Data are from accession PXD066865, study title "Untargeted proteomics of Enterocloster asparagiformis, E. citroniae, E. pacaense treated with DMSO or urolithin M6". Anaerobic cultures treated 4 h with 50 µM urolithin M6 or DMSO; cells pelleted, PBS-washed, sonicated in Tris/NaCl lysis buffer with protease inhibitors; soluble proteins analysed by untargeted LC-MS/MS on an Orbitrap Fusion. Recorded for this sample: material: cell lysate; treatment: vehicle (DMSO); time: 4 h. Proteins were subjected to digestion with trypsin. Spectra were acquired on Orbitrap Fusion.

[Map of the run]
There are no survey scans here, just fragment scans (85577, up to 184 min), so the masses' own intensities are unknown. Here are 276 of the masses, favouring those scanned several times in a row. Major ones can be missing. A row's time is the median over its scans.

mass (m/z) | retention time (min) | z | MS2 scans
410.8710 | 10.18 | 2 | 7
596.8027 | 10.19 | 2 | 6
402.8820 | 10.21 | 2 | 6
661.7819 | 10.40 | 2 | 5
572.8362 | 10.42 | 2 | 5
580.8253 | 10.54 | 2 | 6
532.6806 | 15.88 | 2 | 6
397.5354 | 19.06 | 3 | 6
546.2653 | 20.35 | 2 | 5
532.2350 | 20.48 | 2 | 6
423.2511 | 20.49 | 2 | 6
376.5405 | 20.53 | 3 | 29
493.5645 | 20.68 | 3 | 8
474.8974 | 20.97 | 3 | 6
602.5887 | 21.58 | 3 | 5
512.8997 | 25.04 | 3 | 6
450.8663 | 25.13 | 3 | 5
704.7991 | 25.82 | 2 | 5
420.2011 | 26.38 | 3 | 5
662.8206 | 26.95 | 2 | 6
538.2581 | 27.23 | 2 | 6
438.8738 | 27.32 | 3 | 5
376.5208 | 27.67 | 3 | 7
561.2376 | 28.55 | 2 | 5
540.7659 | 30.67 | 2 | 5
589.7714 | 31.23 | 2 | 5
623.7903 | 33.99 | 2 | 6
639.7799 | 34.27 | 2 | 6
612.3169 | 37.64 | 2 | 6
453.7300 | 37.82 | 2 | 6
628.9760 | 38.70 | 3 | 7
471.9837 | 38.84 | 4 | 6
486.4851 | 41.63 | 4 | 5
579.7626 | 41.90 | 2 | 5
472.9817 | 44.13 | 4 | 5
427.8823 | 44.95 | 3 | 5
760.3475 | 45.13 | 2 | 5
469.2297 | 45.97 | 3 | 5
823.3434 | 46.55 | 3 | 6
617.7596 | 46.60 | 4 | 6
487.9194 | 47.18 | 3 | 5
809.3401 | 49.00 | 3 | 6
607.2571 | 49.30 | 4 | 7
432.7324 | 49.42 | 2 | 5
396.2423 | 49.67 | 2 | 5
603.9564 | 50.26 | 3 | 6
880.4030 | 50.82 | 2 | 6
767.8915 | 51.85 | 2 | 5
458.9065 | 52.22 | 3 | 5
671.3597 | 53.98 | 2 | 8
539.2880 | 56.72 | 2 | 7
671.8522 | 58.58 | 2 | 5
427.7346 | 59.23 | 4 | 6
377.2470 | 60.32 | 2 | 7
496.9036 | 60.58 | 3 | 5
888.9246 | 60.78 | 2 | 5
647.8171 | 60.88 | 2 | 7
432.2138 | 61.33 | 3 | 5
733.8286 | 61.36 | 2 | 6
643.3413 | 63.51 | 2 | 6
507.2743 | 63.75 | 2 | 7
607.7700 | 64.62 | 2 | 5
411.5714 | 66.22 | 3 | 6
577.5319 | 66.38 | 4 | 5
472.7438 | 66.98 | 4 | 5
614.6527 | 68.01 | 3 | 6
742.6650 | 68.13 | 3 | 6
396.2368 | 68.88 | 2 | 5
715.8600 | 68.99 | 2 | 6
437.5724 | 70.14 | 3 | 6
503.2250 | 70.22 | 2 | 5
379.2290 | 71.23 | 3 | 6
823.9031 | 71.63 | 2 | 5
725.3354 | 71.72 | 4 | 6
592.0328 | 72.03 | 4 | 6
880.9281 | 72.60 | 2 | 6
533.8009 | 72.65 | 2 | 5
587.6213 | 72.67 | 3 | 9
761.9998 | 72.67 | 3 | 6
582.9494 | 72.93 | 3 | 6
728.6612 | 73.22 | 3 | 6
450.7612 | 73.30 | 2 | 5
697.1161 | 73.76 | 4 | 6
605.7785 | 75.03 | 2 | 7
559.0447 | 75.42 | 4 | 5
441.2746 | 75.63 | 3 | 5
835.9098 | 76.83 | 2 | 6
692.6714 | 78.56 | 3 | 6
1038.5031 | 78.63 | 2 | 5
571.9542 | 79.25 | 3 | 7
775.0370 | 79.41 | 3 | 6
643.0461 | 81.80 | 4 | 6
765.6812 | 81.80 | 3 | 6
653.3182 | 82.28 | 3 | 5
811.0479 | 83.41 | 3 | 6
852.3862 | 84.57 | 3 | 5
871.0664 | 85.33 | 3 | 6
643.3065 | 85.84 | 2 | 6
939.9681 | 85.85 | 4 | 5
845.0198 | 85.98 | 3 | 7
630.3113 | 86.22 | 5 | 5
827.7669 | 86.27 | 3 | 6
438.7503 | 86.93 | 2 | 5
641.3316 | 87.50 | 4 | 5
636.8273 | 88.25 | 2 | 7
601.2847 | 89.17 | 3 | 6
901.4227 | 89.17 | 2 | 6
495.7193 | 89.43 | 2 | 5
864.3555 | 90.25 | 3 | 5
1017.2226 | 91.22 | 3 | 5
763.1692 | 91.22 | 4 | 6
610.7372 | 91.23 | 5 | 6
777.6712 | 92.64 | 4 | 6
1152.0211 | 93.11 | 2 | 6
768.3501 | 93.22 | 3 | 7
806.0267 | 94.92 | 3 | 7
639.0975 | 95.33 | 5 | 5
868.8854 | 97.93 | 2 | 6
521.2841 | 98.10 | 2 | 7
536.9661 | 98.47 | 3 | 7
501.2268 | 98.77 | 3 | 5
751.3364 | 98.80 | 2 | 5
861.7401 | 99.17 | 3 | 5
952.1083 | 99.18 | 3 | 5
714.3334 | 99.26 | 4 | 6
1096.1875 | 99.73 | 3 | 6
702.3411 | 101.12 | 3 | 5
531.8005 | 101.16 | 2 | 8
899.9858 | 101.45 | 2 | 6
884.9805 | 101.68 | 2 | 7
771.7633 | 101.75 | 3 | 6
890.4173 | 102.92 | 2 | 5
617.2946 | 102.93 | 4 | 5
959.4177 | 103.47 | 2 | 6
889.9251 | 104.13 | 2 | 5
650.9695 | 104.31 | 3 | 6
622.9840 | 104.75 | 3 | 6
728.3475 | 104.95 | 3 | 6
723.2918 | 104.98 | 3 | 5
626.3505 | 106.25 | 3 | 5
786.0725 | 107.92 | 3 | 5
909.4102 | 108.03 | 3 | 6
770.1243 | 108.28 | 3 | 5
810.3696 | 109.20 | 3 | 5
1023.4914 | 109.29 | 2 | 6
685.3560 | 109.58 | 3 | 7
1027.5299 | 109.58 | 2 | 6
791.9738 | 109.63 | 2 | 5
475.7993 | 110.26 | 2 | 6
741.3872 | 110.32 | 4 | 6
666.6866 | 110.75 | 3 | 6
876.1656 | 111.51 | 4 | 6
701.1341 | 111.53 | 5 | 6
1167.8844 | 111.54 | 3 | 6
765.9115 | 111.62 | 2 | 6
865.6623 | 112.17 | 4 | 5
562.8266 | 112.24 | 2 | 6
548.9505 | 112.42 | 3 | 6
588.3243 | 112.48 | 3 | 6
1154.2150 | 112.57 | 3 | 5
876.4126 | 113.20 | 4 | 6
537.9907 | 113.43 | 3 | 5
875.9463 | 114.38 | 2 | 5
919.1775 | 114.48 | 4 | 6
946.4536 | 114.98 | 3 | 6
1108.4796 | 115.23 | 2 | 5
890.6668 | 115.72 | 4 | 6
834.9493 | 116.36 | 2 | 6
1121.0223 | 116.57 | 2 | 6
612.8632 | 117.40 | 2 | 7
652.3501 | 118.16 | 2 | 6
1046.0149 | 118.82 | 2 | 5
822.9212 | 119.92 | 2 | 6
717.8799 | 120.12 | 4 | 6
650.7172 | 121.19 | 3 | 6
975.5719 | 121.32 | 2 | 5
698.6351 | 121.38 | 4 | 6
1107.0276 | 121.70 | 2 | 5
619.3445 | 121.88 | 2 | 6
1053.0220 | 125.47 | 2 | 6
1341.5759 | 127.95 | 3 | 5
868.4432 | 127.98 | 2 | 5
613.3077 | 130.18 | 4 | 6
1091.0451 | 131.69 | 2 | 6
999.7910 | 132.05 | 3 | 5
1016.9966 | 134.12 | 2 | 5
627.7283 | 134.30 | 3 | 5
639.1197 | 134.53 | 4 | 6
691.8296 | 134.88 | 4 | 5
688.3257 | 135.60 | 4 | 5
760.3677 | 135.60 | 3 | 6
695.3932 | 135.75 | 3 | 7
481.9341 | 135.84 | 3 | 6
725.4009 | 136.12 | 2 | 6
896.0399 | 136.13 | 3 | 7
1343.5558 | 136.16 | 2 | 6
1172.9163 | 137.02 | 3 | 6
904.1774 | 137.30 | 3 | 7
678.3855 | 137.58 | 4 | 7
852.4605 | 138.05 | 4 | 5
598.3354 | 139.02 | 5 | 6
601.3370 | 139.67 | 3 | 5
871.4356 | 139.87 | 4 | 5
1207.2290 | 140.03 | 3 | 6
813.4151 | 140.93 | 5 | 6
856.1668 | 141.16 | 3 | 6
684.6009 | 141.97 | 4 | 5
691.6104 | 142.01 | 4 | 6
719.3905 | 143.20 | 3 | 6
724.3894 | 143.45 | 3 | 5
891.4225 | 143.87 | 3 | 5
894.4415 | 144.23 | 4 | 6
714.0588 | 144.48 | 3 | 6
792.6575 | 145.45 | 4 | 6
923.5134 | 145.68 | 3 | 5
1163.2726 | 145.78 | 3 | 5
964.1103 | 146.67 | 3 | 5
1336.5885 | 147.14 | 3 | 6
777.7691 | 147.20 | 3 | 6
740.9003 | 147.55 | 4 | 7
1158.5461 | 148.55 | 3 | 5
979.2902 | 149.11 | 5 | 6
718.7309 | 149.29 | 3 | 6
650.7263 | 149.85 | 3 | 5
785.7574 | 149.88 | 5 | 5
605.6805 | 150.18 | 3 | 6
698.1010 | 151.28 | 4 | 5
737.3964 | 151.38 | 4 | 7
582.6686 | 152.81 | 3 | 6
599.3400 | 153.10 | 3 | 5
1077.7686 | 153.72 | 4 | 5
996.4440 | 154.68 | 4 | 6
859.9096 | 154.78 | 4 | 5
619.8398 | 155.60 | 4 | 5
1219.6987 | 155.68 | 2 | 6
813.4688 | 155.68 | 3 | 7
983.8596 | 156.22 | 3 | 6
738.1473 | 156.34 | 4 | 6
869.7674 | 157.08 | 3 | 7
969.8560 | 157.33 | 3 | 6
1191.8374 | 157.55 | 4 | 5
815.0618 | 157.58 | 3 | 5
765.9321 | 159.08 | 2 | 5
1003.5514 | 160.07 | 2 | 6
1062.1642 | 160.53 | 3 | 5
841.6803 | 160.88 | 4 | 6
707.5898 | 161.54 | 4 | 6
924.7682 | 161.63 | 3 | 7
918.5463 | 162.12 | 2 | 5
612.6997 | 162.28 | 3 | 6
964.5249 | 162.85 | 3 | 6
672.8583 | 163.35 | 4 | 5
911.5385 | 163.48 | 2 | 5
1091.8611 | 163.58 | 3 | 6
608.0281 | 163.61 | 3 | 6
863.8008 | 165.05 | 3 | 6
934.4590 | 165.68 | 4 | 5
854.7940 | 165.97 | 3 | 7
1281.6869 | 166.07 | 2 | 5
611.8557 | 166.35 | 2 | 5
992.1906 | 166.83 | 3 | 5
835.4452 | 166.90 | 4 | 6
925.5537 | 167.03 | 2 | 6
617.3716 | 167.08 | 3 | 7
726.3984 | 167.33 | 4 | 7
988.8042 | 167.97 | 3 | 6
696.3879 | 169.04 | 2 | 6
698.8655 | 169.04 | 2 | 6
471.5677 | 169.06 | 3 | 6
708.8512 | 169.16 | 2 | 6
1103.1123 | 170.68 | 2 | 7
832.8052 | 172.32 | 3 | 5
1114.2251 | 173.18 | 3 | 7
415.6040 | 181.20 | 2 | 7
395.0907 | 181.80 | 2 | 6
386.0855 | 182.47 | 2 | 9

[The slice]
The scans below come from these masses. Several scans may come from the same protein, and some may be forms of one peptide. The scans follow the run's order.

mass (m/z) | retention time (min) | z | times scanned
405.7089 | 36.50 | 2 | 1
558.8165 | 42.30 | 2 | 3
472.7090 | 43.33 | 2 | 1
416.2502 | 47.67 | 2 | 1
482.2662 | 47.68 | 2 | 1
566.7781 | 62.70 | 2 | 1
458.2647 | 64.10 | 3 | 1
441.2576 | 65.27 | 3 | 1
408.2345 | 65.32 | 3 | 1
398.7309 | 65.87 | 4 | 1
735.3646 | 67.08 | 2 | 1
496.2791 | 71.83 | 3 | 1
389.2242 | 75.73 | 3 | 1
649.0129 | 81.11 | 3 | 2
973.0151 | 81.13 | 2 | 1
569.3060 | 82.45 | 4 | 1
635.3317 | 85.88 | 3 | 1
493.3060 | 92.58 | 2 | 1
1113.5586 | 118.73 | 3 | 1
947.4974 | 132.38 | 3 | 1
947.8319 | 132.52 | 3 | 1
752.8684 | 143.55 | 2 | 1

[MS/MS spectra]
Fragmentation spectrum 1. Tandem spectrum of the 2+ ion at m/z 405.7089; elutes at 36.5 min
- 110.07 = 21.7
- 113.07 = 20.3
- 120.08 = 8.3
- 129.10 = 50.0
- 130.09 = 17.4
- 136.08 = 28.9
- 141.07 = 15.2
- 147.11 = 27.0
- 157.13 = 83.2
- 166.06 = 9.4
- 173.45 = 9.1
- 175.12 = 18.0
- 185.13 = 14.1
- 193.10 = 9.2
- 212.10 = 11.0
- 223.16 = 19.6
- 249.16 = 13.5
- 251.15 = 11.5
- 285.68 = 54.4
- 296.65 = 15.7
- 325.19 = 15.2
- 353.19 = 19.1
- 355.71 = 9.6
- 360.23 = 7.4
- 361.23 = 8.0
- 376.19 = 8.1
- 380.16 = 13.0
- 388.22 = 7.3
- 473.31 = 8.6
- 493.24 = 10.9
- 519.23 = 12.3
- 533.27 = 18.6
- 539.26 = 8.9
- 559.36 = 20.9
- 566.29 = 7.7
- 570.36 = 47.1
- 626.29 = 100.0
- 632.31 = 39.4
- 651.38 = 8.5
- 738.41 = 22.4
Fragment ions: 136.08 -> Imm-Y, 157.13 -> a2, 175.12 -> y1, 185.13 -> b2, 376.19 -> y3, 539.26 -> y4, 626.29 -> y5
Putative peptide: AISYNSR [0.55]
Protein: Ribose/galactose/methyl galactoside import ATP-binding protein (WMQ36_28050, A0ABV1DI07, Enterocloster hominis), if the peptide is right

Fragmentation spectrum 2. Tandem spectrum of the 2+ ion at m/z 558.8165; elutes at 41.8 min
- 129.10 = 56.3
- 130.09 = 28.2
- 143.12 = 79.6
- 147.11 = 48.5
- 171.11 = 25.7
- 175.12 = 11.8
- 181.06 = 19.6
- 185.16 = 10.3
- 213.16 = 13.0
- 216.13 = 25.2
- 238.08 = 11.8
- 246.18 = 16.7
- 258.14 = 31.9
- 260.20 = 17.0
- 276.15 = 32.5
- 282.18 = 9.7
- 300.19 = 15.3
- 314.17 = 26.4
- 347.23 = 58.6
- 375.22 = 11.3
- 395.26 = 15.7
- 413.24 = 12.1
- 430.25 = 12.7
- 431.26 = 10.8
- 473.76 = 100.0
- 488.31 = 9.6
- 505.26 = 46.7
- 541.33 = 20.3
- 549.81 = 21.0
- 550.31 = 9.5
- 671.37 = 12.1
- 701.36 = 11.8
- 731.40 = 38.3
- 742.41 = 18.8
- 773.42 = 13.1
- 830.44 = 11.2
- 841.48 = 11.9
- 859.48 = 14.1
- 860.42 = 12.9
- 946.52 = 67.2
Fragment ions: 129.10 -> y1-H2O, 130.09 -> y1-NH3, 143.12 -> a2, 147.11 -> y1, 171.11 -> b2, 185.16 -> internal LV-CO, 213.16 -> internal LV, 216.13 -> internal SK, 258.14 -> b3, 276.15 -> y2, 375.22 -> y3, 430.25 -> y7++, 473.76 -> y8++, 488.31 -> y4, 549.81 -> precursor-H2O++, 550.31 -> precursor-NH3++, 731.40 -> y6, 742.41 -> b7, 841.48 -> b8, 859.48 -> y7, 946.52 -> y8
Putative peptide: GISKDQLVEK [0.99]
Protein: D-alanine--D-alanine ligase (ddl, A0A3E2VSB9, Enterocloster citroniae)

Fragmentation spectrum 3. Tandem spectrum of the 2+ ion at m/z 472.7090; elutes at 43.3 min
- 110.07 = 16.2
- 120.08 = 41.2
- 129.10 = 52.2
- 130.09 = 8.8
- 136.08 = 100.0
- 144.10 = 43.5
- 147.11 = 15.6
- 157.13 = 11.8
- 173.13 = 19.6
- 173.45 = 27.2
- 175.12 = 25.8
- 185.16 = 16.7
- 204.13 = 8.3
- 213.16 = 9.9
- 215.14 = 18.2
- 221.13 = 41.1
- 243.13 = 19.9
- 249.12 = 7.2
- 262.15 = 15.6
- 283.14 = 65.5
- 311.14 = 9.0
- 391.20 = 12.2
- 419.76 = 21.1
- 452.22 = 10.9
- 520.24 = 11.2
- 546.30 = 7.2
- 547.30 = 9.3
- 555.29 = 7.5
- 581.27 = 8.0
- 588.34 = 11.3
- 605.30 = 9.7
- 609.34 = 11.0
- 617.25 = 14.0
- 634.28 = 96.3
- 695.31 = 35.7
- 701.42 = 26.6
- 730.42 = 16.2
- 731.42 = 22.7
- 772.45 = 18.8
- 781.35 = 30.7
Fragment ions: 120.08 -> Imm-F, 136.08 -> Imm-Y, 175.12 -> y1, 262.15 -> y2, 283.14 -> a2, 311.14 -> b2, 391.20 -> y3, 520.24 -> y4, 617.25 -> y5-NH3, 634.28 -> y5, 781.35 -> y6
Putative peptide: YFNEESR [0.99]
Protein: a variant or close relative of D-alanine--D-alanine ligase (ddl, A0A3E2VSB9, Enterocloster citroniae)

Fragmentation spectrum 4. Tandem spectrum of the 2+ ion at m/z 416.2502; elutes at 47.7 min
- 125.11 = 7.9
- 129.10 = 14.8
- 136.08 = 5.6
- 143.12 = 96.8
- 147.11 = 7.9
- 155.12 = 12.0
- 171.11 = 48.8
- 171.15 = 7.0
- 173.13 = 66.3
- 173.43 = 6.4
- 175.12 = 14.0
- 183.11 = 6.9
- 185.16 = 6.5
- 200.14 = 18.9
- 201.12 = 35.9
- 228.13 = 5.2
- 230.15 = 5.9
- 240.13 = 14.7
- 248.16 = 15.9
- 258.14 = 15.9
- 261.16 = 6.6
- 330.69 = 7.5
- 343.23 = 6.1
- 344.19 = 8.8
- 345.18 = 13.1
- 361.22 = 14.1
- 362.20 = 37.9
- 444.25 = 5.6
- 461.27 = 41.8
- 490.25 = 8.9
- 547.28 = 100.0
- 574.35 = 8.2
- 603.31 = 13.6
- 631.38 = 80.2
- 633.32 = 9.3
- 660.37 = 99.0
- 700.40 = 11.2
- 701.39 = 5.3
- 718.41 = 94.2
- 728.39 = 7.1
Fragment ions: 129.10 -> y1-H2O, 143.12 -> internal GI-CO, 147.11 -> y1, 171.11 -> internal GI, 173.13 -> a2, 183.11 -> b2-H2O, 201.12 -> b2, 230.15 -> a3, 240.13 -> b3-H2O, 248.16 -> y2, 258.14 -> b3, 344.19 -> y3-H2O, 345.18 -> y3-NH3, 362.20 -> y3, 444.25 -> y4-NH3, 461.27 -> y4, 574.35 -> y5, 631.38 -> y6, 700.40 -> y7-H2O, 718.41 -> y7
Putative peptide: LSGIVNTK [0.99]
Protein: Ribose/galactose/methyl galactoside import ATP-binding protein (WMQ36_28050, A0ABV1DI07, Enterocloster hominis)

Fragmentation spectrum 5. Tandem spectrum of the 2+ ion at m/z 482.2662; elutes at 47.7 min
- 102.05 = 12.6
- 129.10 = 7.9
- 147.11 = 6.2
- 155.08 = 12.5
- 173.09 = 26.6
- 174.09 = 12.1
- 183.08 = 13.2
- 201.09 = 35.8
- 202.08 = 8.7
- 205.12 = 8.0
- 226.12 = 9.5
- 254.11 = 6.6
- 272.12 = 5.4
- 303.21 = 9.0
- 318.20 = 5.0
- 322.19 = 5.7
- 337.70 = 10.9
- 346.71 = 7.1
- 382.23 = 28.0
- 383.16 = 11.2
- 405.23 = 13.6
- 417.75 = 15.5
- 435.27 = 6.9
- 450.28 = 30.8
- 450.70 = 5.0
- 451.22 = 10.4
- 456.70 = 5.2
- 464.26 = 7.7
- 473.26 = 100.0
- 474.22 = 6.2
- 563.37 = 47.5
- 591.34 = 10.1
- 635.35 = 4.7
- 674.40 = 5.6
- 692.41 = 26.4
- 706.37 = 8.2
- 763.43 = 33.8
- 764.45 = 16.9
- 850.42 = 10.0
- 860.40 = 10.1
Fragment ions: 102.05 -> a1, 129.10 -> y1-H2O, 147.11 -> y1, 173.09 -> a2, 183.08 -> b2-H2O, 201.09 -> b2, 254.11 -> b3-H2O, 272.12 -> b3, 303.21 -> y2, 337.70 -> y5-H2O++, 346.71 -> y5++, 382.23 -> y6++, 383.16 -> b4-H2O, 417.75 -> y7++, 450.28 -> y3, 473.26 -> precursor-H2O++, 563.37 -> y4, 674.40 -> y5-H2O, 692.41 -> y5
Putative peptide: EAAELFRK [0.99]
Protein: Ribose/galactose/methyl galactoside import ATP-binding protein (WMQ36_28050, A0ABV1DI07, Enterocloster hominis)

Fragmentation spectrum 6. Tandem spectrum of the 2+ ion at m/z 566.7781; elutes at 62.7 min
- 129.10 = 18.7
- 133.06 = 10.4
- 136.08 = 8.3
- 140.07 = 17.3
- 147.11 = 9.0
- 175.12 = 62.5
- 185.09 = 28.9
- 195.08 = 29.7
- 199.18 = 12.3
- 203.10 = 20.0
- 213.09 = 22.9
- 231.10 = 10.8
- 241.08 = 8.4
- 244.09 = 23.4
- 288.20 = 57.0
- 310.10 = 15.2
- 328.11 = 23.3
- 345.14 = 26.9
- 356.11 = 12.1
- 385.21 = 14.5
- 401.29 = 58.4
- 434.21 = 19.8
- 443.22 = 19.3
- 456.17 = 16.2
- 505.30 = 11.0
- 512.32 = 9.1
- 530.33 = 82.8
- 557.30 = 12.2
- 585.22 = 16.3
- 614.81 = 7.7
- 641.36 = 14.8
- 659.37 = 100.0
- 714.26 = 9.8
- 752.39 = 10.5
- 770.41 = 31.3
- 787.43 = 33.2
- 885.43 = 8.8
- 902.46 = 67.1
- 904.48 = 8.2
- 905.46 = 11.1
Fragment ions: 175.12 -> y1, 203.10 -> a2, 213.09 -> b2-H2O, 231.10 -> b2, 244.09 -> internal DQ, 288.20 -> y2, 328.11 -> b3-H2O, 345.14 -> internal TDQ, 385.21 -> y6-H2O++, 401.29 -> y3, 443.22 -> y7-NH3++, 456.17 -> b4-H2O, 512.32 -> y4-H2O, 530.33 -> y4, 585.22 -> b5-H2O, 641.36 -> y5-H2O, 659.37 -> y5, 714.26 -> b6-H2O, 770.41 -> y6-NH3, 787.43 -> y6, 885.43 -> y7-NH3, 902.46 -> y7
Putative peptide: ETDQEELLR [0.99]
Protein: Ribose/galactose/methyl galactoside import ATP-binding protein (WMQ36_28050, A0ABV1DI07, Enterocloster hominis)

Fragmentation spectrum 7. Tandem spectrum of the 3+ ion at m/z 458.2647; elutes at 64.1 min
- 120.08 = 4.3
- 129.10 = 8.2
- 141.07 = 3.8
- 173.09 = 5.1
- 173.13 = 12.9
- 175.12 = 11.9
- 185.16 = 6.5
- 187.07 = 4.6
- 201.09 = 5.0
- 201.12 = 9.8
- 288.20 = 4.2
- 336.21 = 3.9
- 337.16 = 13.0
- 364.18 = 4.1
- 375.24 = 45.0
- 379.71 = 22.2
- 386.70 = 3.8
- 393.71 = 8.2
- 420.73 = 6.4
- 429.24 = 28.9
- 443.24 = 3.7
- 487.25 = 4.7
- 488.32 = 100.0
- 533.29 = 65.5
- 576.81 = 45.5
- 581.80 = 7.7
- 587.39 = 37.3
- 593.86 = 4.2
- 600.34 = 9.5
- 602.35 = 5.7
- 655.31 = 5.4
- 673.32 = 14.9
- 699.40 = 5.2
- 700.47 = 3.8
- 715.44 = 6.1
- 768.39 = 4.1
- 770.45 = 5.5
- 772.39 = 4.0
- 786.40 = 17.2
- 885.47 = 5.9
Fragment ions: 173.13 -> internal LS-CO, 175.12 -> y1, 187.07 -> b2, 201.12 -> internal LS, 288.20 -> y2, 337.16 -> b6++, 375.24 -> y3, 393.71 -> b7++, 443.24 -> b8++, 487.25 -> internal DKKD, 488.32 -> y4, 587.39 -> y5, 593.86 -> y10++, 655.31 -> b6-H2O, 673.32 -> b6, 700.47 -> y6, 768.39 -> b7-H2O, 786.40 -> b7, 885.47 -> b8
Putative peptide: ADKKDDIVLSIR [0.99]
Protein: Ribose/galactose/methyl galactoside import ATP-binding protein (WMQ36_28050, A0ABV1DI07, Enterocloster hominis)

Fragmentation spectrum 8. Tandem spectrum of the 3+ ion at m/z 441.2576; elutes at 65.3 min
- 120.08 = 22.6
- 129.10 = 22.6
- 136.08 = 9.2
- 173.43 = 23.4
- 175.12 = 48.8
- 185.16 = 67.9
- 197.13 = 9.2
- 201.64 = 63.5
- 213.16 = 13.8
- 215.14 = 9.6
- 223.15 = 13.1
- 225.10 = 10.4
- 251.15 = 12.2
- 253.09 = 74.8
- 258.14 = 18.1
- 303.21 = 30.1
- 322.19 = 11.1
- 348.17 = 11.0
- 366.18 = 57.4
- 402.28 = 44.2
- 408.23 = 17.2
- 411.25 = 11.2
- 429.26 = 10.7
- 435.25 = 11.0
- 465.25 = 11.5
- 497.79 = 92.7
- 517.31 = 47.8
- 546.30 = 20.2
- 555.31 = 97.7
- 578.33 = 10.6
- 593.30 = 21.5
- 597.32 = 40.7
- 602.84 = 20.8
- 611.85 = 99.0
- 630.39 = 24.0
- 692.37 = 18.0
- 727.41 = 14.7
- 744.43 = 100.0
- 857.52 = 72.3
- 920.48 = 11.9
Fragment ions: 175.12 -> y1, 185.16 -> a2, 201.64 -> y3++, 213.16 -> b2, 223.15 -> internal HI-CO, 225.10 -> internal DH-CO, 251.15 -> internal HI, 253.09 -> internal DH, 303.21 -> y2, 366.18 -> internal LDH, 402.28 -> y3, 408.23 -> y10+++, 429.26 -> y7++, 465.25 -> b4, 497.79 -> y8++, 517.31 -> y4, 546.30 -> y9-H2O++, 555.31 -> y9++, 578.33 -> b5, 602.84 -> y10-H2O++, 611.85 -> y10++, 630.39 -> y5, 692.37 -> b6, 727.41 -> y6-NH3, 744.43 -> y6, 857.52 -> y7, 920.48 -> b8
Putative peptide: VLDHINLDVKR [0.99]
Protein: Ribose/galactose/methyl galactoside import ATP-binding protein (WMQ36_28050, A0ABV1DI07, Enterocloster hominis)

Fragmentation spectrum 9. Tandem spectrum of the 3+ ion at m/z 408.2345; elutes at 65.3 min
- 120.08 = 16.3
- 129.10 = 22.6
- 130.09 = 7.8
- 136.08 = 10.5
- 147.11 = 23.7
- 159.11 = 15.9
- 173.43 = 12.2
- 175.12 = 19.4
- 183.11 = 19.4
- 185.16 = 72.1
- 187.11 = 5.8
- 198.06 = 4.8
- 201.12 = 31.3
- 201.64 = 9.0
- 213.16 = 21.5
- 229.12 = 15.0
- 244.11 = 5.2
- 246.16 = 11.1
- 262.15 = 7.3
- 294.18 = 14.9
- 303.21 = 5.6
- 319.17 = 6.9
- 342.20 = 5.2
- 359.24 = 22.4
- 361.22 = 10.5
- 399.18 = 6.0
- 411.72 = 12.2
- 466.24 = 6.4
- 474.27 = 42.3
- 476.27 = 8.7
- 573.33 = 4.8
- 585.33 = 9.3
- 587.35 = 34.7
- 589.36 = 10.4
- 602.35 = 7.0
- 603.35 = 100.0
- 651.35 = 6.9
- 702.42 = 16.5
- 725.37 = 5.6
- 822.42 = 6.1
Fragment ions: 175.12 -> y1, 201.12 -> a2, 201.64 -> y3++, 229.12 -> b2, 303.21 -> y2
Putative peptide: LDHINLDVKR [0.30]
Protein: Ribose/galactose/methyl galactoside import ATP-binding protein (WMQ36_28050, A0ABV1DI07, Enterocloster hominis), if the peptide is right

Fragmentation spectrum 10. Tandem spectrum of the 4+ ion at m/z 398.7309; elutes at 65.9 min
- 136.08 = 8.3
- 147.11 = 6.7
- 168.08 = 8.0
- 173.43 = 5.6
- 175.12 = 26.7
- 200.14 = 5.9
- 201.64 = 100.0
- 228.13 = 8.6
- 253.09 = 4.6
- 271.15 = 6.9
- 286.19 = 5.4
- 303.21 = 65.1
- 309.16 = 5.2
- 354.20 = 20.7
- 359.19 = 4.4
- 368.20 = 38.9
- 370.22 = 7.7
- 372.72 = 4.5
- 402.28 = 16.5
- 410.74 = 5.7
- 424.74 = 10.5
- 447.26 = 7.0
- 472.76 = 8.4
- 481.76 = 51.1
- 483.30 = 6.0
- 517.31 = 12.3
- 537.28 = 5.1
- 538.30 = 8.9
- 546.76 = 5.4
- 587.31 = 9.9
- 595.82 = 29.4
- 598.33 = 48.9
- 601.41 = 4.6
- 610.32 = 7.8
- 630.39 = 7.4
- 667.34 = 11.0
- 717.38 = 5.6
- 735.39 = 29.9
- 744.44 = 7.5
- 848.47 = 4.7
Relative to scan 8, the neutral mass is about 270.14 Da heavier. The peaks in common include scan 8's y1, y2, y3, y3++, y4, y5 and y6. Shifted by that mass: that scan's b2 to 483.30 (b4 here), b4 to 735.39 (b6 here), b5 to 848.47 (b7 here).
Fragment ions: 175.12 -> y1, 200.14 -> internal IN-CO, 201.64 -> y3++, 228.13 -> internal IN, 253.09 -> internal DH, 271.15 -> b2, 286.19 -> y2-NH3, 303.21 -> y2, 359.19 -> b6-H2O++, 368.20 -> b6++, 370.22 -> b3, 372.72 -> y6++, 402.28 -> y3, 424.74 -> b7++, 472.76 -> b8-H2O++, 481.76 -> b8++, 483.30 -> b4, 517.31 -> y4, 538.30 -> b9++, 587.31 -> b10-NH3++, 595.82 -> b10++, 598.33 -> b5, 630.39 -> y5, 717.38 -> b6-H2O, 735.39 -> b6, 744.44 -> y6, 848.47 -> b7
Putative peptide: NRVLDHINLDVKR [0.99]
Protein: Ribose/galactose/methyl galactoside import ATP-binding protein (WMQ36_28050, A0ABV1DI07, Enterocloster hominis)

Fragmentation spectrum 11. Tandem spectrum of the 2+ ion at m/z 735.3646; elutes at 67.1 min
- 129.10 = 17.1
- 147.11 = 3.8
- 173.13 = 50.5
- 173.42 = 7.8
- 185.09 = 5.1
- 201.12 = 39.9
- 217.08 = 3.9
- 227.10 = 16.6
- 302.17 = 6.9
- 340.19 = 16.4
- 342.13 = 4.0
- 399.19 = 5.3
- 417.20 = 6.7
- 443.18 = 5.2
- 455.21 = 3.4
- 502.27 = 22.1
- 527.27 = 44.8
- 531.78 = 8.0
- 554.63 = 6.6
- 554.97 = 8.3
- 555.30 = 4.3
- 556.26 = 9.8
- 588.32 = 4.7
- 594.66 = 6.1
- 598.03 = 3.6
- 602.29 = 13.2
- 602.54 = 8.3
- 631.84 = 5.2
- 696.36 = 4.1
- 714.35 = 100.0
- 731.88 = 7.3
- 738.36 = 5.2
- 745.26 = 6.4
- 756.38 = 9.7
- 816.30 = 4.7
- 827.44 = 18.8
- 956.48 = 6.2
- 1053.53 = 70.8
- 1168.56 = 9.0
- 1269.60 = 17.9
Fragment ions: 173.13 -> a2, 201.12 -> b2, 217.08 -> internal TD, 227.10 -> internal PE, 302.17 -> b3, 340.19 -> internal PEL, 342.13 -> internal DPE, 399.19 -> b4-H2O, 417.20 -> b4, 443.18 -> internal TDPE, 455.21 -> internal DPEL, 502.27 -> y5, 527.27 -> y10++, 714.35 -> y7, 738.36 -> b7-H2O, 756.38 -> b7, 827.44 -> y8, 956.48 -> y9, 1053.53 -> y10, 1168.56 -> y11, 1269.60 -> y12
Putative peptide: TVTDPELPDGAAQR [0.99]
Protein: D-alanine--D-alanine ligase (ddl, A0A3E2VSB9, Enterocloster citroniae)

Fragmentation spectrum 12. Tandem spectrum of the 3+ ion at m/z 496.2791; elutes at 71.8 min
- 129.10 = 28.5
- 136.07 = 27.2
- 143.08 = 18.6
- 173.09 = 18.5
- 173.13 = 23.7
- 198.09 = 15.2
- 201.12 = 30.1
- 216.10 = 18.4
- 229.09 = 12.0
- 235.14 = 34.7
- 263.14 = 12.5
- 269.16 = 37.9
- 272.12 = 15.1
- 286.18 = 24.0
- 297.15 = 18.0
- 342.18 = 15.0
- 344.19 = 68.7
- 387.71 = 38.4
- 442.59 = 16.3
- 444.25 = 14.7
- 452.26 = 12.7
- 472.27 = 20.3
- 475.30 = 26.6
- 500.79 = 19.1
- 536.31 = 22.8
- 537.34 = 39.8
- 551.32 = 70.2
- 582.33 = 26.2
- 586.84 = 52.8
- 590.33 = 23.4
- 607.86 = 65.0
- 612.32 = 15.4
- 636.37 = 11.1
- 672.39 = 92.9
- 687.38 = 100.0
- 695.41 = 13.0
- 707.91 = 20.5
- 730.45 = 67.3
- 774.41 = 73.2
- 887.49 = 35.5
Fragment ions: 129.10 -> y1-H2O, 173.09 -> internal TA, 173.13 -> internal TV-CO, 198.09 -> b3-H2O, 201.12 -> internal TV, 216.10 -> b3, 286.18 -> internal TAL, 297.15 -> b4-H2O, 344.19 -> y6++, 387.71 -> y7++, 444.25 -> y8++, 475.30 -> y4, 500.79 -> y9++, 536.31 -> y10++, 582.33 -> b7-H2O, 586.84 -> y11++, 590.33 -> y5, 636.37 -> y12++, 687.38 -> y6, 695.41 -> b8-H2O, 774.41 -> y7, 887.49 -> y8
Putative peptide: GGTVTALLSPDATRK [0.99]
Protein: D-alanine--D-alanine ligase (ddl, A0A3E2VSB9, Enterocloster citroniae)

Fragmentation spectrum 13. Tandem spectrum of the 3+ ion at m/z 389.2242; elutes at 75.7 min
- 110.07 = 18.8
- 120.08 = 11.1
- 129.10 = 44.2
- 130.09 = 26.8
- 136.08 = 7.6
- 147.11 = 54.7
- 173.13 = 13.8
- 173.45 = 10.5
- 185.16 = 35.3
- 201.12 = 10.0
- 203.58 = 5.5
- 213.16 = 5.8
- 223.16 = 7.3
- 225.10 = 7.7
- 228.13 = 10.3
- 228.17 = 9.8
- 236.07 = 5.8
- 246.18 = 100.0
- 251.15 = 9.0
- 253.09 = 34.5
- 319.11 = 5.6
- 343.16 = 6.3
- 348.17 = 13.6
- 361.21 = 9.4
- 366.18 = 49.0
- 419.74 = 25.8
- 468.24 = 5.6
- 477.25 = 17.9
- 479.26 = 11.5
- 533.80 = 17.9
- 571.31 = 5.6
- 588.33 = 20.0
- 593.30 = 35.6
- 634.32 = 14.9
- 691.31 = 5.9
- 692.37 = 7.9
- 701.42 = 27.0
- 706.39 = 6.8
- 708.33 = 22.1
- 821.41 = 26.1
Against scan 8, the neutral mass is about 156.10 Da lighter. The peaks in common include that scan's b2 and b6. Moved by the same mass: that scan's y2 to 147.11 (y1 here), y3 to 246.18 (y2 here), y4 to 361.21 (y3 here), y6 to 588.33 (y5 here), y7 to 701.42 (y6 here).
Fragment ions: 110.07 -> Imm-H, 129.10 -> y1-H2O, 130.09 -> y1-NH3, 147.11 -> y1, 185.16 -> a2, 213.16 -> b2, 223.16 -> internal HI-CO, 225.10 -> internal DH-CO, 228.13 -> internal IN, 228.17 -> y2-H2O, 246.18 -> y2, 251.15 -> internal HI, 253.09 -> internal DH, 343.16 -> internal NLD, 361.21 -> y3, 366.18 -> internal LDH, 419.74 -> y7++, 468.24 -> y8-H2O++, 477.25 -> y8++, 479.26 -> internal LDHI, 533.80 -> y9++, 571.31 -> y5-NH3, 588.33 -> y5, 692.37 -> b6, 701.42 -> y6
Putative peptide: VLDHINLDVK [0.99]
Protein: Ribose/galactose/methyl galactoside import ATP-binding protein (WMQ36_28050, A0ABV1DI07, Enterocloster hominis)

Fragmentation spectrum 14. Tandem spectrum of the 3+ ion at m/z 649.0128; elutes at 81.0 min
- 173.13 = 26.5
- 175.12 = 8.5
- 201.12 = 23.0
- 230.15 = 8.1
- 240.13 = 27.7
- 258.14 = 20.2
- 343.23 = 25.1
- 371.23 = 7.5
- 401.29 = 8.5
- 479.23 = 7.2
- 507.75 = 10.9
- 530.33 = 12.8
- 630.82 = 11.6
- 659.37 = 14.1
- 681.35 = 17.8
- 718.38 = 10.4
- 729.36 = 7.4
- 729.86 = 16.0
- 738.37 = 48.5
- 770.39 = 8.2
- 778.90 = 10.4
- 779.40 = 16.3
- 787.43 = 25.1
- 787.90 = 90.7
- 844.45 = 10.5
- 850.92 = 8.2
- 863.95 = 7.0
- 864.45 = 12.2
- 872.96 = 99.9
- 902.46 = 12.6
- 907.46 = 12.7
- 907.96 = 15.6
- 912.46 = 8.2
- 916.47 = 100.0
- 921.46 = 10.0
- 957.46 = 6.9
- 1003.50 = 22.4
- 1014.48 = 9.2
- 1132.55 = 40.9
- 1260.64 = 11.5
Against scan 6, this peptide measures about 812.47 Da heavier. The peaks in common include scan 6's y1, y3, y4, y5, y6 and y7.
Fragment ions: 173.13 -> a2, 175.12 -> y1, 201.12 -> b2, 230.15 -> a3, 240.13 -> b3-H2O, 258.14 -> b3, 343.23 -> a4, 371.23 -> b4, 401.29 -> y3, 530.33 -> y4, 630.82 -> y10++, 659.37 -> y5, 681.35 -> y11++, 729.36 -> y12-H2O++, 729.86 -> y12-NH3++, 738.37 -> y12++, 778.90 -> y13-H2O++, 779.40 -> y13-NH3++, 787.43 -> y6, 787.90 -> y13++, 844.45 -> y14++, 863.95 -> y15-H2O++, 864.45 -> y15-NH3++, 872.96 -> y15++, 902.46 -> y7, 907.46 -> y16-H2O++, 907.96 -> y16-NH3++, 916.47 -> y16++, 1003.50 -> y8, 1132.55 -> y9, 1260.64 -> y10
Putative peptide: LSGIVNTKETDQEELLR [0.99]
Protein: Ribose/galactose/methyl galactoside import ATP-binding protein (WMQ36_28050, A0ABV1DI07, Enterocloster hominis)

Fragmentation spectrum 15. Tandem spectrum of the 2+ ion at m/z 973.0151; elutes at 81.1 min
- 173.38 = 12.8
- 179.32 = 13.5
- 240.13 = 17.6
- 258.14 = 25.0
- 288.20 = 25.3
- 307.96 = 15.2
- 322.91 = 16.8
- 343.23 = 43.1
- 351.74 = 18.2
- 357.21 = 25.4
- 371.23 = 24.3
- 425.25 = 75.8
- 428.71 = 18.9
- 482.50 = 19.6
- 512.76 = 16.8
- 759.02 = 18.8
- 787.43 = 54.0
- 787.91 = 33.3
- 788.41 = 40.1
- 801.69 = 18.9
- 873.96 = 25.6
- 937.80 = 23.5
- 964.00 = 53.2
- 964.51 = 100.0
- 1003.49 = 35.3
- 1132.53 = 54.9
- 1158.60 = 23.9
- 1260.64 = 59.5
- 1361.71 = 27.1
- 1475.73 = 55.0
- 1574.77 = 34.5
The same neutral mass as scan 14, at another charge and at about the same time. The peaks in common include that scan's b3, b4, y6, y8, y9, y10 and y13++.
Fragment ions: 240.13 -> b3-H2O, 258.14 -> b3, 288.20 -> y2, 343.23 -> a4, 357.21 -> internal SGIV, 371.23 -> b4, 787.43 -> y6, 787.91 -> y13++, 788.41 -> y13++ M+1, 964.00 -> precursor-H2O++, 964.51 -> precursor-NH3++, 1003.49 -> y8, 1132.53 -> y9, 1158.60 -> b11, 1260.64 -> y10, 1475.73 -> y12
Putative peptide: LSGIVNTKETDQEELLR [0.99]
Protein: Ribose/galactose/methyl galactoside import ATP-binding protein (WMQ36_28050, A0ABV1DI07, Enterocloster hominis)

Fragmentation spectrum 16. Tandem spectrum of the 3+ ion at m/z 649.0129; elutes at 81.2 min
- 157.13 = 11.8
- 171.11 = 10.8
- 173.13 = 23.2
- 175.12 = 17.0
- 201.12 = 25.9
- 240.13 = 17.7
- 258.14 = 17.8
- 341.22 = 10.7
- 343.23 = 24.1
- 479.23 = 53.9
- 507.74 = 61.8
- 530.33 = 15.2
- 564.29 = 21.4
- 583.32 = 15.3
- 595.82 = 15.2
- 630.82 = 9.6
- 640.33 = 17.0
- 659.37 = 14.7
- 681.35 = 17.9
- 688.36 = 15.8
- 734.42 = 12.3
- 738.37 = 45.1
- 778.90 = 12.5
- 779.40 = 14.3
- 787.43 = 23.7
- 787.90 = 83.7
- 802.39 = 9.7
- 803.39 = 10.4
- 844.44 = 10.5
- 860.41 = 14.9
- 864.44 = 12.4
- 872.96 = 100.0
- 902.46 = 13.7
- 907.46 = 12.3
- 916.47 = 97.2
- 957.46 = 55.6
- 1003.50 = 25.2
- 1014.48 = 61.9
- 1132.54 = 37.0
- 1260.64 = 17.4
Same precursor as scan 14 and at about the same time. Recurring here: that scan's y10, y10++, y11++, y12++, y13++, y14++, y15++ and y16++.
Fragment ions: 171.11 -> internal GI, 173.13 -> a2, 175.12 -> y1, 201.12 -> b2, 240.13 -> b3-H2O, 258.14 -> b3, 530.33 -> y4, 630.82 -> y10++, 659.37 -> y5, 681.35 -> y11++, 738.37 -> y12++, 778.90 -> y13-H2O++, 779.40 -> y13-H2O++ M+1, 787.43 -> y6, 787.90 -> y13++, 844.44 -> y14++, 864.44 -> y15-NH3++, 872.96 -> y15++, 902.46 -> y7, 907.46 -> y16-H2O++, 916.47 -> y16++, 1003.50 -> y8, 1132.54 -> y9, 1260.64 -> y10
Putative peptide: LSGIVNTKETDQEELLR [0.99]
Protein: Ribose/galactose/methyl galactoside import ATP-binding protein (WMQ36_28050, A0ABV1DI07, Enterocloster hominis)

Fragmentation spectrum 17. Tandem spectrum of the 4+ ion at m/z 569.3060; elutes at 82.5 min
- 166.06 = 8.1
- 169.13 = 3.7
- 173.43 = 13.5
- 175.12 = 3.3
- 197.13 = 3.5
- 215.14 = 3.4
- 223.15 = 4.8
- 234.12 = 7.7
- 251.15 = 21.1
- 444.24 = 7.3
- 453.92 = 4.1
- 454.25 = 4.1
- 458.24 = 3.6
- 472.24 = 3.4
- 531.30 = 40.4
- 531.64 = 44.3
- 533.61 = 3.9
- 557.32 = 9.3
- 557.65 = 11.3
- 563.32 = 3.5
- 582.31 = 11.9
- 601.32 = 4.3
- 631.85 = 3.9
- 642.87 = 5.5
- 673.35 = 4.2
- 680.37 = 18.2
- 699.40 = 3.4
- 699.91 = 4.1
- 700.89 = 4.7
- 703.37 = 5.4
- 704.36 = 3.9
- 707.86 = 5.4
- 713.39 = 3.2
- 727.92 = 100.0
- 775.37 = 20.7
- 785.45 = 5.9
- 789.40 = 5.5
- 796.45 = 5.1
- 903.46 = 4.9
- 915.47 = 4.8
Fragment ions: 175.12 -> y1, 215.14 -> a2, 453.92 -> y13+++, 454.25 -> y13+++ M+1, 458.24 -> b7++, 582.31 -> y11++, 631.85 -> y12++, 680.37 -> y13++, 775.37 -> y8, 903.46 -> y9, 915.47 -> b7
Putative peptide: IEKHFPYPVFIKPSNAGSSR [0.90]
Protein: D-alanine--D-alanine ligase (ddl, A0A3E2VSB9, Enterocloster citroniae)

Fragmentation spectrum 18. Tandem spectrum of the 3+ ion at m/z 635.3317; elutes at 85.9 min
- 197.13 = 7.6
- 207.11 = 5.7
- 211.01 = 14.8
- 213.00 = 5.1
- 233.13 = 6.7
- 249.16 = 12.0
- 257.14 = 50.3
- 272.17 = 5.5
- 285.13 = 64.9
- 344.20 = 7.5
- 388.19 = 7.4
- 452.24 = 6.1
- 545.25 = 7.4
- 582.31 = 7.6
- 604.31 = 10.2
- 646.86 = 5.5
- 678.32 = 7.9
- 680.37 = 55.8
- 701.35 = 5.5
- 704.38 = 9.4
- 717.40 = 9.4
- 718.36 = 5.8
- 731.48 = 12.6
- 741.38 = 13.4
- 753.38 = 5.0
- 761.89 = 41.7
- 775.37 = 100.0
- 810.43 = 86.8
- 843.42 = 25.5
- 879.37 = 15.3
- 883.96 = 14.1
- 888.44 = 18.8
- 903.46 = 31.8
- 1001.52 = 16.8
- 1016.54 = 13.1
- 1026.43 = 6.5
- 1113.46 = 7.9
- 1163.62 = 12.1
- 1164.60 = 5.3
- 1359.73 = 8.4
Compared with scan 17, the neutral mass is about 370.22 Da lighter. Recurring here: scan 17's y8, y9, y11++ and y13++. Shifted by that mass: scan 17's b7 to 545.25 (b4 here).
Fragment ions: 197.13 -> internal PV, 257.14 -> a2, 285.13 -> b2, 344.20 -> internal PVF, 388.19 -> y8++, 452.24 -> y9++, 545.25 -> b4, 582.31 -> y11++, 604.31 -> internal PYPVF, 678.32 -> y7, 680.37 -> y13++, 717.40 -> internal PYPVFI, 741.38 -> b6, 753.38 -> y14-NH3++, 775.37 -> y8, 810.43 -> y15++, 883.96 -> y16++, 888.44 -> b7, 903.46 -> y9, 1001.52 -> b8, 1016.54 -> y10, 1163.62 -> y11, 1359.73 -> y13
Putative peptide: HFPYPVFIKPSNAGSSR [0.99]
Protein: D-alanine--D-alanine ligase (ddl, A0A3E2VSB9, Enterocloster citroniae)

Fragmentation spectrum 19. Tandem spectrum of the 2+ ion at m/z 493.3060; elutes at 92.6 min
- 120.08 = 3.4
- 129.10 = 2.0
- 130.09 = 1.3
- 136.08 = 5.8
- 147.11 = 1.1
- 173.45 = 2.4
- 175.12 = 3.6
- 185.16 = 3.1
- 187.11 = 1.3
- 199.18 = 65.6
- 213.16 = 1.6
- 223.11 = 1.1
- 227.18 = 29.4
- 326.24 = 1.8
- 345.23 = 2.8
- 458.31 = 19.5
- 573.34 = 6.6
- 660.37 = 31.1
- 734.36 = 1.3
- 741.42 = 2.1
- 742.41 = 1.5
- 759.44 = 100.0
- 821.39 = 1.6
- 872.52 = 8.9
Fragment ions: 175.12 -> y1, 185.16 -> internal IV-CO, 187.11 -> internal VS, 199.18 -> a2, 213.16 -> internal IV, 227.18 -> b2, 326.24 -> b3, 345.23 -> y3, 458.31 -> y4, 573.34 -> y5, 660.37 -> y6, 741.42 -> y7-H2O, 742.41 -> y7-NH3, 759.44 -> y7, 872.52 -> y8
Putative peptide: IIVSDLGIR [0.99]
Protein: D-alanine--D-alanine ligase (ddl, A0A3E2VSB9, Enterocloster citroniae)

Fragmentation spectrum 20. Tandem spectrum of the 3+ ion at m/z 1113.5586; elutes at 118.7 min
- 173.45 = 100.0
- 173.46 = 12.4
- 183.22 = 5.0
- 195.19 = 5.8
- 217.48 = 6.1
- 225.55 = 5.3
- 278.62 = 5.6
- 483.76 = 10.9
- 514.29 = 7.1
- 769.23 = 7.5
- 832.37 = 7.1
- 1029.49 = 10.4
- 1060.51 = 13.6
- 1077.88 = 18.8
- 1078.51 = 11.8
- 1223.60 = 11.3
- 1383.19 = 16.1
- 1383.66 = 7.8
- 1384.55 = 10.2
Fragment ions: nothing assigned
Putative peptide: unidentified

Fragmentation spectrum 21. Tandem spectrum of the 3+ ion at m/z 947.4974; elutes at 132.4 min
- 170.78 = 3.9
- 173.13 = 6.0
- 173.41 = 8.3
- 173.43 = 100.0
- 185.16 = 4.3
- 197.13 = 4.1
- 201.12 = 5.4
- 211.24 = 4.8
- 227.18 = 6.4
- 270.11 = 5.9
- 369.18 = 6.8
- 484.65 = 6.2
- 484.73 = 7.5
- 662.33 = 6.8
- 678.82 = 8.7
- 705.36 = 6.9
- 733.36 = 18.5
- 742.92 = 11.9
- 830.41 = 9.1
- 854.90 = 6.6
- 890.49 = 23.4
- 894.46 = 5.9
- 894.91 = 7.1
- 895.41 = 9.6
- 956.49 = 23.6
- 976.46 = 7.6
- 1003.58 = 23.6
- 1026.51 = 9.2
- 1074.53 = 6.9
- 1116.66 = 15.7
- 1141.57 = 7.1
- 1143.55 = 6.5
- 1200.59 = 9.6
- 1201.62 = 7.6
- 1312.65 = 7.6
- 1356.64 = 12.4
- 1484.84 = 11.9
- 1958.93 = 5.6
Fragment ions: 173.13 -> a2, 201.12 -> b2, 270.11 -> internal PGD, 369.18 -> internal PGDV, 678.82 -> b12++, 733.36 -> b6, 742.92 -> y14++, 830.41 -> b7, 890.49 -> y8, 1003.58 -> y9, 1116.66 -> y10, 1141.57 -> b10, 1356.64 -> b12, 1484.84 -> y14
Putative peptide: SLDNRFPPVDNTPGDVILSIQNLSTK [0.90]
Protein: Ribose/galactose/methyl galactoside import ATP-binding protein (WMQ36_28050, A0ABV1DI07, Enterocloster hominis)

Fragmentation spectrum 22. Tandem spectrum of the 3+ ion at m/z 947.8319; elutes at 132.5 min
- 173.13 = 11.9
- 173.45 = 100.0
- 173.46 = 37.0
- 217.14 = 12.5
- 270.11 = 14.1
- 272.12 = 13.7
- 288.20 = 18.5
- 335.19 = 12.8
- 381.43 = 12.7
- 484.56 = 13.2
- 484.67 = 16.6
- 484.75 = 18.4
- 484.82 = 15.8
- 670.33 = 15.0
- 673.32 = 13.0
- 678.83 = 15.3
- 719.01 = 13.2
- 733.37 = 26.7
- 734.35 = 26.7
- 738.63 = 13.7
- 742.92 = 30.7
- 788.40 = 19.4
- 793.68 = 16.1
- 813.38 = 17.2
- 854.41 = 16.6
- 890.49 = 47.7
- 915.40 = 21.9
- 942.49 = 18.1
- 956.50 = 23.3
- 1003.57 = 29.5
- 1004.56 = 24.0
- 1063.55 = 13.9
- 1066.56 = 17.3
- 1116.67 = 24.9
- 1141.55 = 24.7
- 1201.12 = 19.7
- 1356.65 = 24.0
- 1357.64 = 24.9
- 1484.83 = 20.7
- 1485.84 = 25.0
Fragment ions: 173.13 -> a2, 270.11 -> internal PGD, 272.12 -> internal GDV, 335.19 -> y3, 678.83 -> b12++, 733.37 -> b6, 742.92 -> y14++, 813.38 -> b15++, 854.41 -> b16-NH3++, 890.49 -> y8, 1003.57 -> y9, 1116.67 -> y10, 1141.55 -> b10, 1356.65 -> b12, 1484.83 -> y14, 1485.84 -> y14 M+1
Putative peptide: SLDNRFPPVDNTPGDVILSIQNLSTK at M+1 [0.90]
Protein: Ribose/galactose/methyl galactoside import ATP-binding protein (WMQ36_28050, A0ABV1DI07, Enterocloster hominis)

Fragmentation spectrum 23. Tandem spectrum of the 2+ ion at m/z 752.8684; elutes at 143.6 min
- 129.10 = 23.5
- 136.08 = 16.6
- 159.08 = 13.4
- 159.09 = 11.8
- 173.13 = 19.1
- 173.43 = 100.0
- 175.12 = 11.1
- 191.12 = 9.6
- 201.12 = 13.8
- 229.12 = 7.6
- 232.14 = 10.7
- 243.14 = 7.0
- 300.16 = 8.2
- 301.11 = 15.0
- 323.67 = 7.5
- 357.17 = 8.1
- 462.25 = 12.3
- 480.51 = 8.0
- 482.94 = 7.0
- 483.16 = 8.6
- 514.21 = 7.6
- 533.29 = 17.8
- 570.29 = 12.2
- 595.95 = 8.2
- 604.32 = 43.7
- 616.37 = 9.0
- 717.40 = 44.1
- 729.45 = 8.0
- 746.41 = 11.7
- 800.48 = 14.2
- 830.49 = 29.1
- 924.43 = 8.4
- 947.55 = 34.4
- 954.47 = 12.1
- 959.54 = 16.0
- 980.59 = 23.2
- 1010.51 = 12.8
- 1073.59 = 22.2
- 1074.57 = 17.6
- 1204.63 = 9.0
Fragment ions: 159.08 -> a2, 175.12 -> y1, 232.14 -> y2, 301.11 -> b3, 357.17 -> internal NEL, 462.25 -> y4, 533.29 -> y5, 604.32 -> y6, 717.40 -> y7, 830.49 -> y8, 959.54 -> y9, 1073.59 -> y10, 1204.63 -> y11
Putative peptide: DANMNELIAAMVGR [0.99]
Protein: Ribose/galactose/methyl galactoside import ATP-binding protein (WMQ36_28050, A0ABV1DI07, Enterocloster hominis)

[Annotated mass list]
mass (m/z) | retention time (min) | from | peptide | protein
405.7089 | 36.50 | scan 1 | AISYNSR (uncertain) | Ribose/galactose/methyl galactoside import ATP-binding protein (A0ABV1DI07), if the peptide is right
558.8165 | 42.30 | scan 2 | GISKDQLVEK | ddl
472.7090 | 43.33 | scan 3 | YFNEESR | a variant or close relative of ddl
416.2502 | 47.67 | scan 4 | LSGIVNTK | Ribose/galactose/methyl galactoside import ATP-binding protein (A0ABV1DI07)
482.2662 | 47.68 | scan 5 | EAAELFRK | Ribose/galactose/methyl galactoside import ATP-binding protein (A0ABV1DI07)
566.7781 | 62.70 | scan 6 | ETDQEELLR | Ribose/galactose/methyl galactoside import ATP-binding protein (A0ABV1DI07)
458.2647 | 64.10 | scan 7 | ADKKDDIVLSIR | Ribose/galactose/methyl galactoside import ATP-binding protein (A0ABV1DI07)
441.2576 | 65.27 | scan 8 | VLDHINLDVKR | Ribose/galactose/methyl galactoside import ATP-binding protein (A0ABV1DI07)
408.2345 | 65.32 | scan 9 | LDHINLDVKR (only a guess) | Ribose/galactose/methyl galactoside import ATP-binding protein (A0ABV1DI07), if the peptide is right
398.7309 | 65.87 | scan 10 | NRVLDHINLDVKR | Ribose/galactose/methyl galactoside import ATP-binding protein (A0ABV1DI07)
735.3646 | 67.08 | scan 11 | TVTDPELPDGAAQR | ddl
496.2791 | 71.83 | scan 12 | GGTVTALLSPDATRK | ddl
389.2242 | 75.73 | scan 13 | VLDHINLDVK | Ribose/galactose/methyl galactoside import ATP-binding protein (A0ABV1DI07)
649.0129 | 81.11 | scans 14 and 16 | LSGIVNTKETDQEELLR | Ribose/galactose/methyl galactoside import ATP-binding protein (A0ABV1DI07)
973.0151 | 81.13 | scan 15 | LSGIVNTKETDQEELLR | Ribose/galactose/methyl galactoside import ATP-binding protein (A0ABV1DI07)
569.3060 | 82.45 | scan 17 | IEKHFPYPVFIKPSNAGSSR | ddl
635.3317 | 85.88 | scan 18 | HFPYPVFIKPSNAGSSR | ddl
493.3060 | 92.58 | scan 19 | IIVSDLGIR | ddl
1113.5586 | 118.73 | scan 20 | unknown | -
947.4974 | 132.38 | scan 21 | SLDNRFPPVDNTPGDVILSIQNLSTK | Ribose/galactose/methyl galactoside import ATP-binding protein (A0ABV1DI07)
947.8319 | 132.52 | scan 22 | SLDNRFPPVDNTPGDVILSIQNLSTK at M+1 | Ribose/galactose/methyl galactoside import ATP-binding protein (A0ABV1DI07)
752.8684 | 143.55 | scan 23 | DANMNELIAAMVGR | Ribose/galactose/methyl galactoside import ATP-binding protein (A0ABV1DI07)

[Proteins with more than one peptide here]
- Scans 2, 3, 11, 12, 17, 18 and 19: 7 peptides of D-alanine--D-alanine ligase (ddl, A0A3E2VSB9, Enterocloster citroniae) or of its close relatives.
- Scans 4, 5, 6, 7, 8, 10, 13, 14, 15, 16, 21, 22 and 23: 10 peptides of Ribose/galactose/methyl galactoside import ATP-binding protein (WMQ36_28050, A0ABV1DI07, Enterocloster hominis). These scans cover residues 2-13, 22-34, 126-133, 232-271 and 480-496 of its 502 residues. Scans 1 and 9 may belong here too.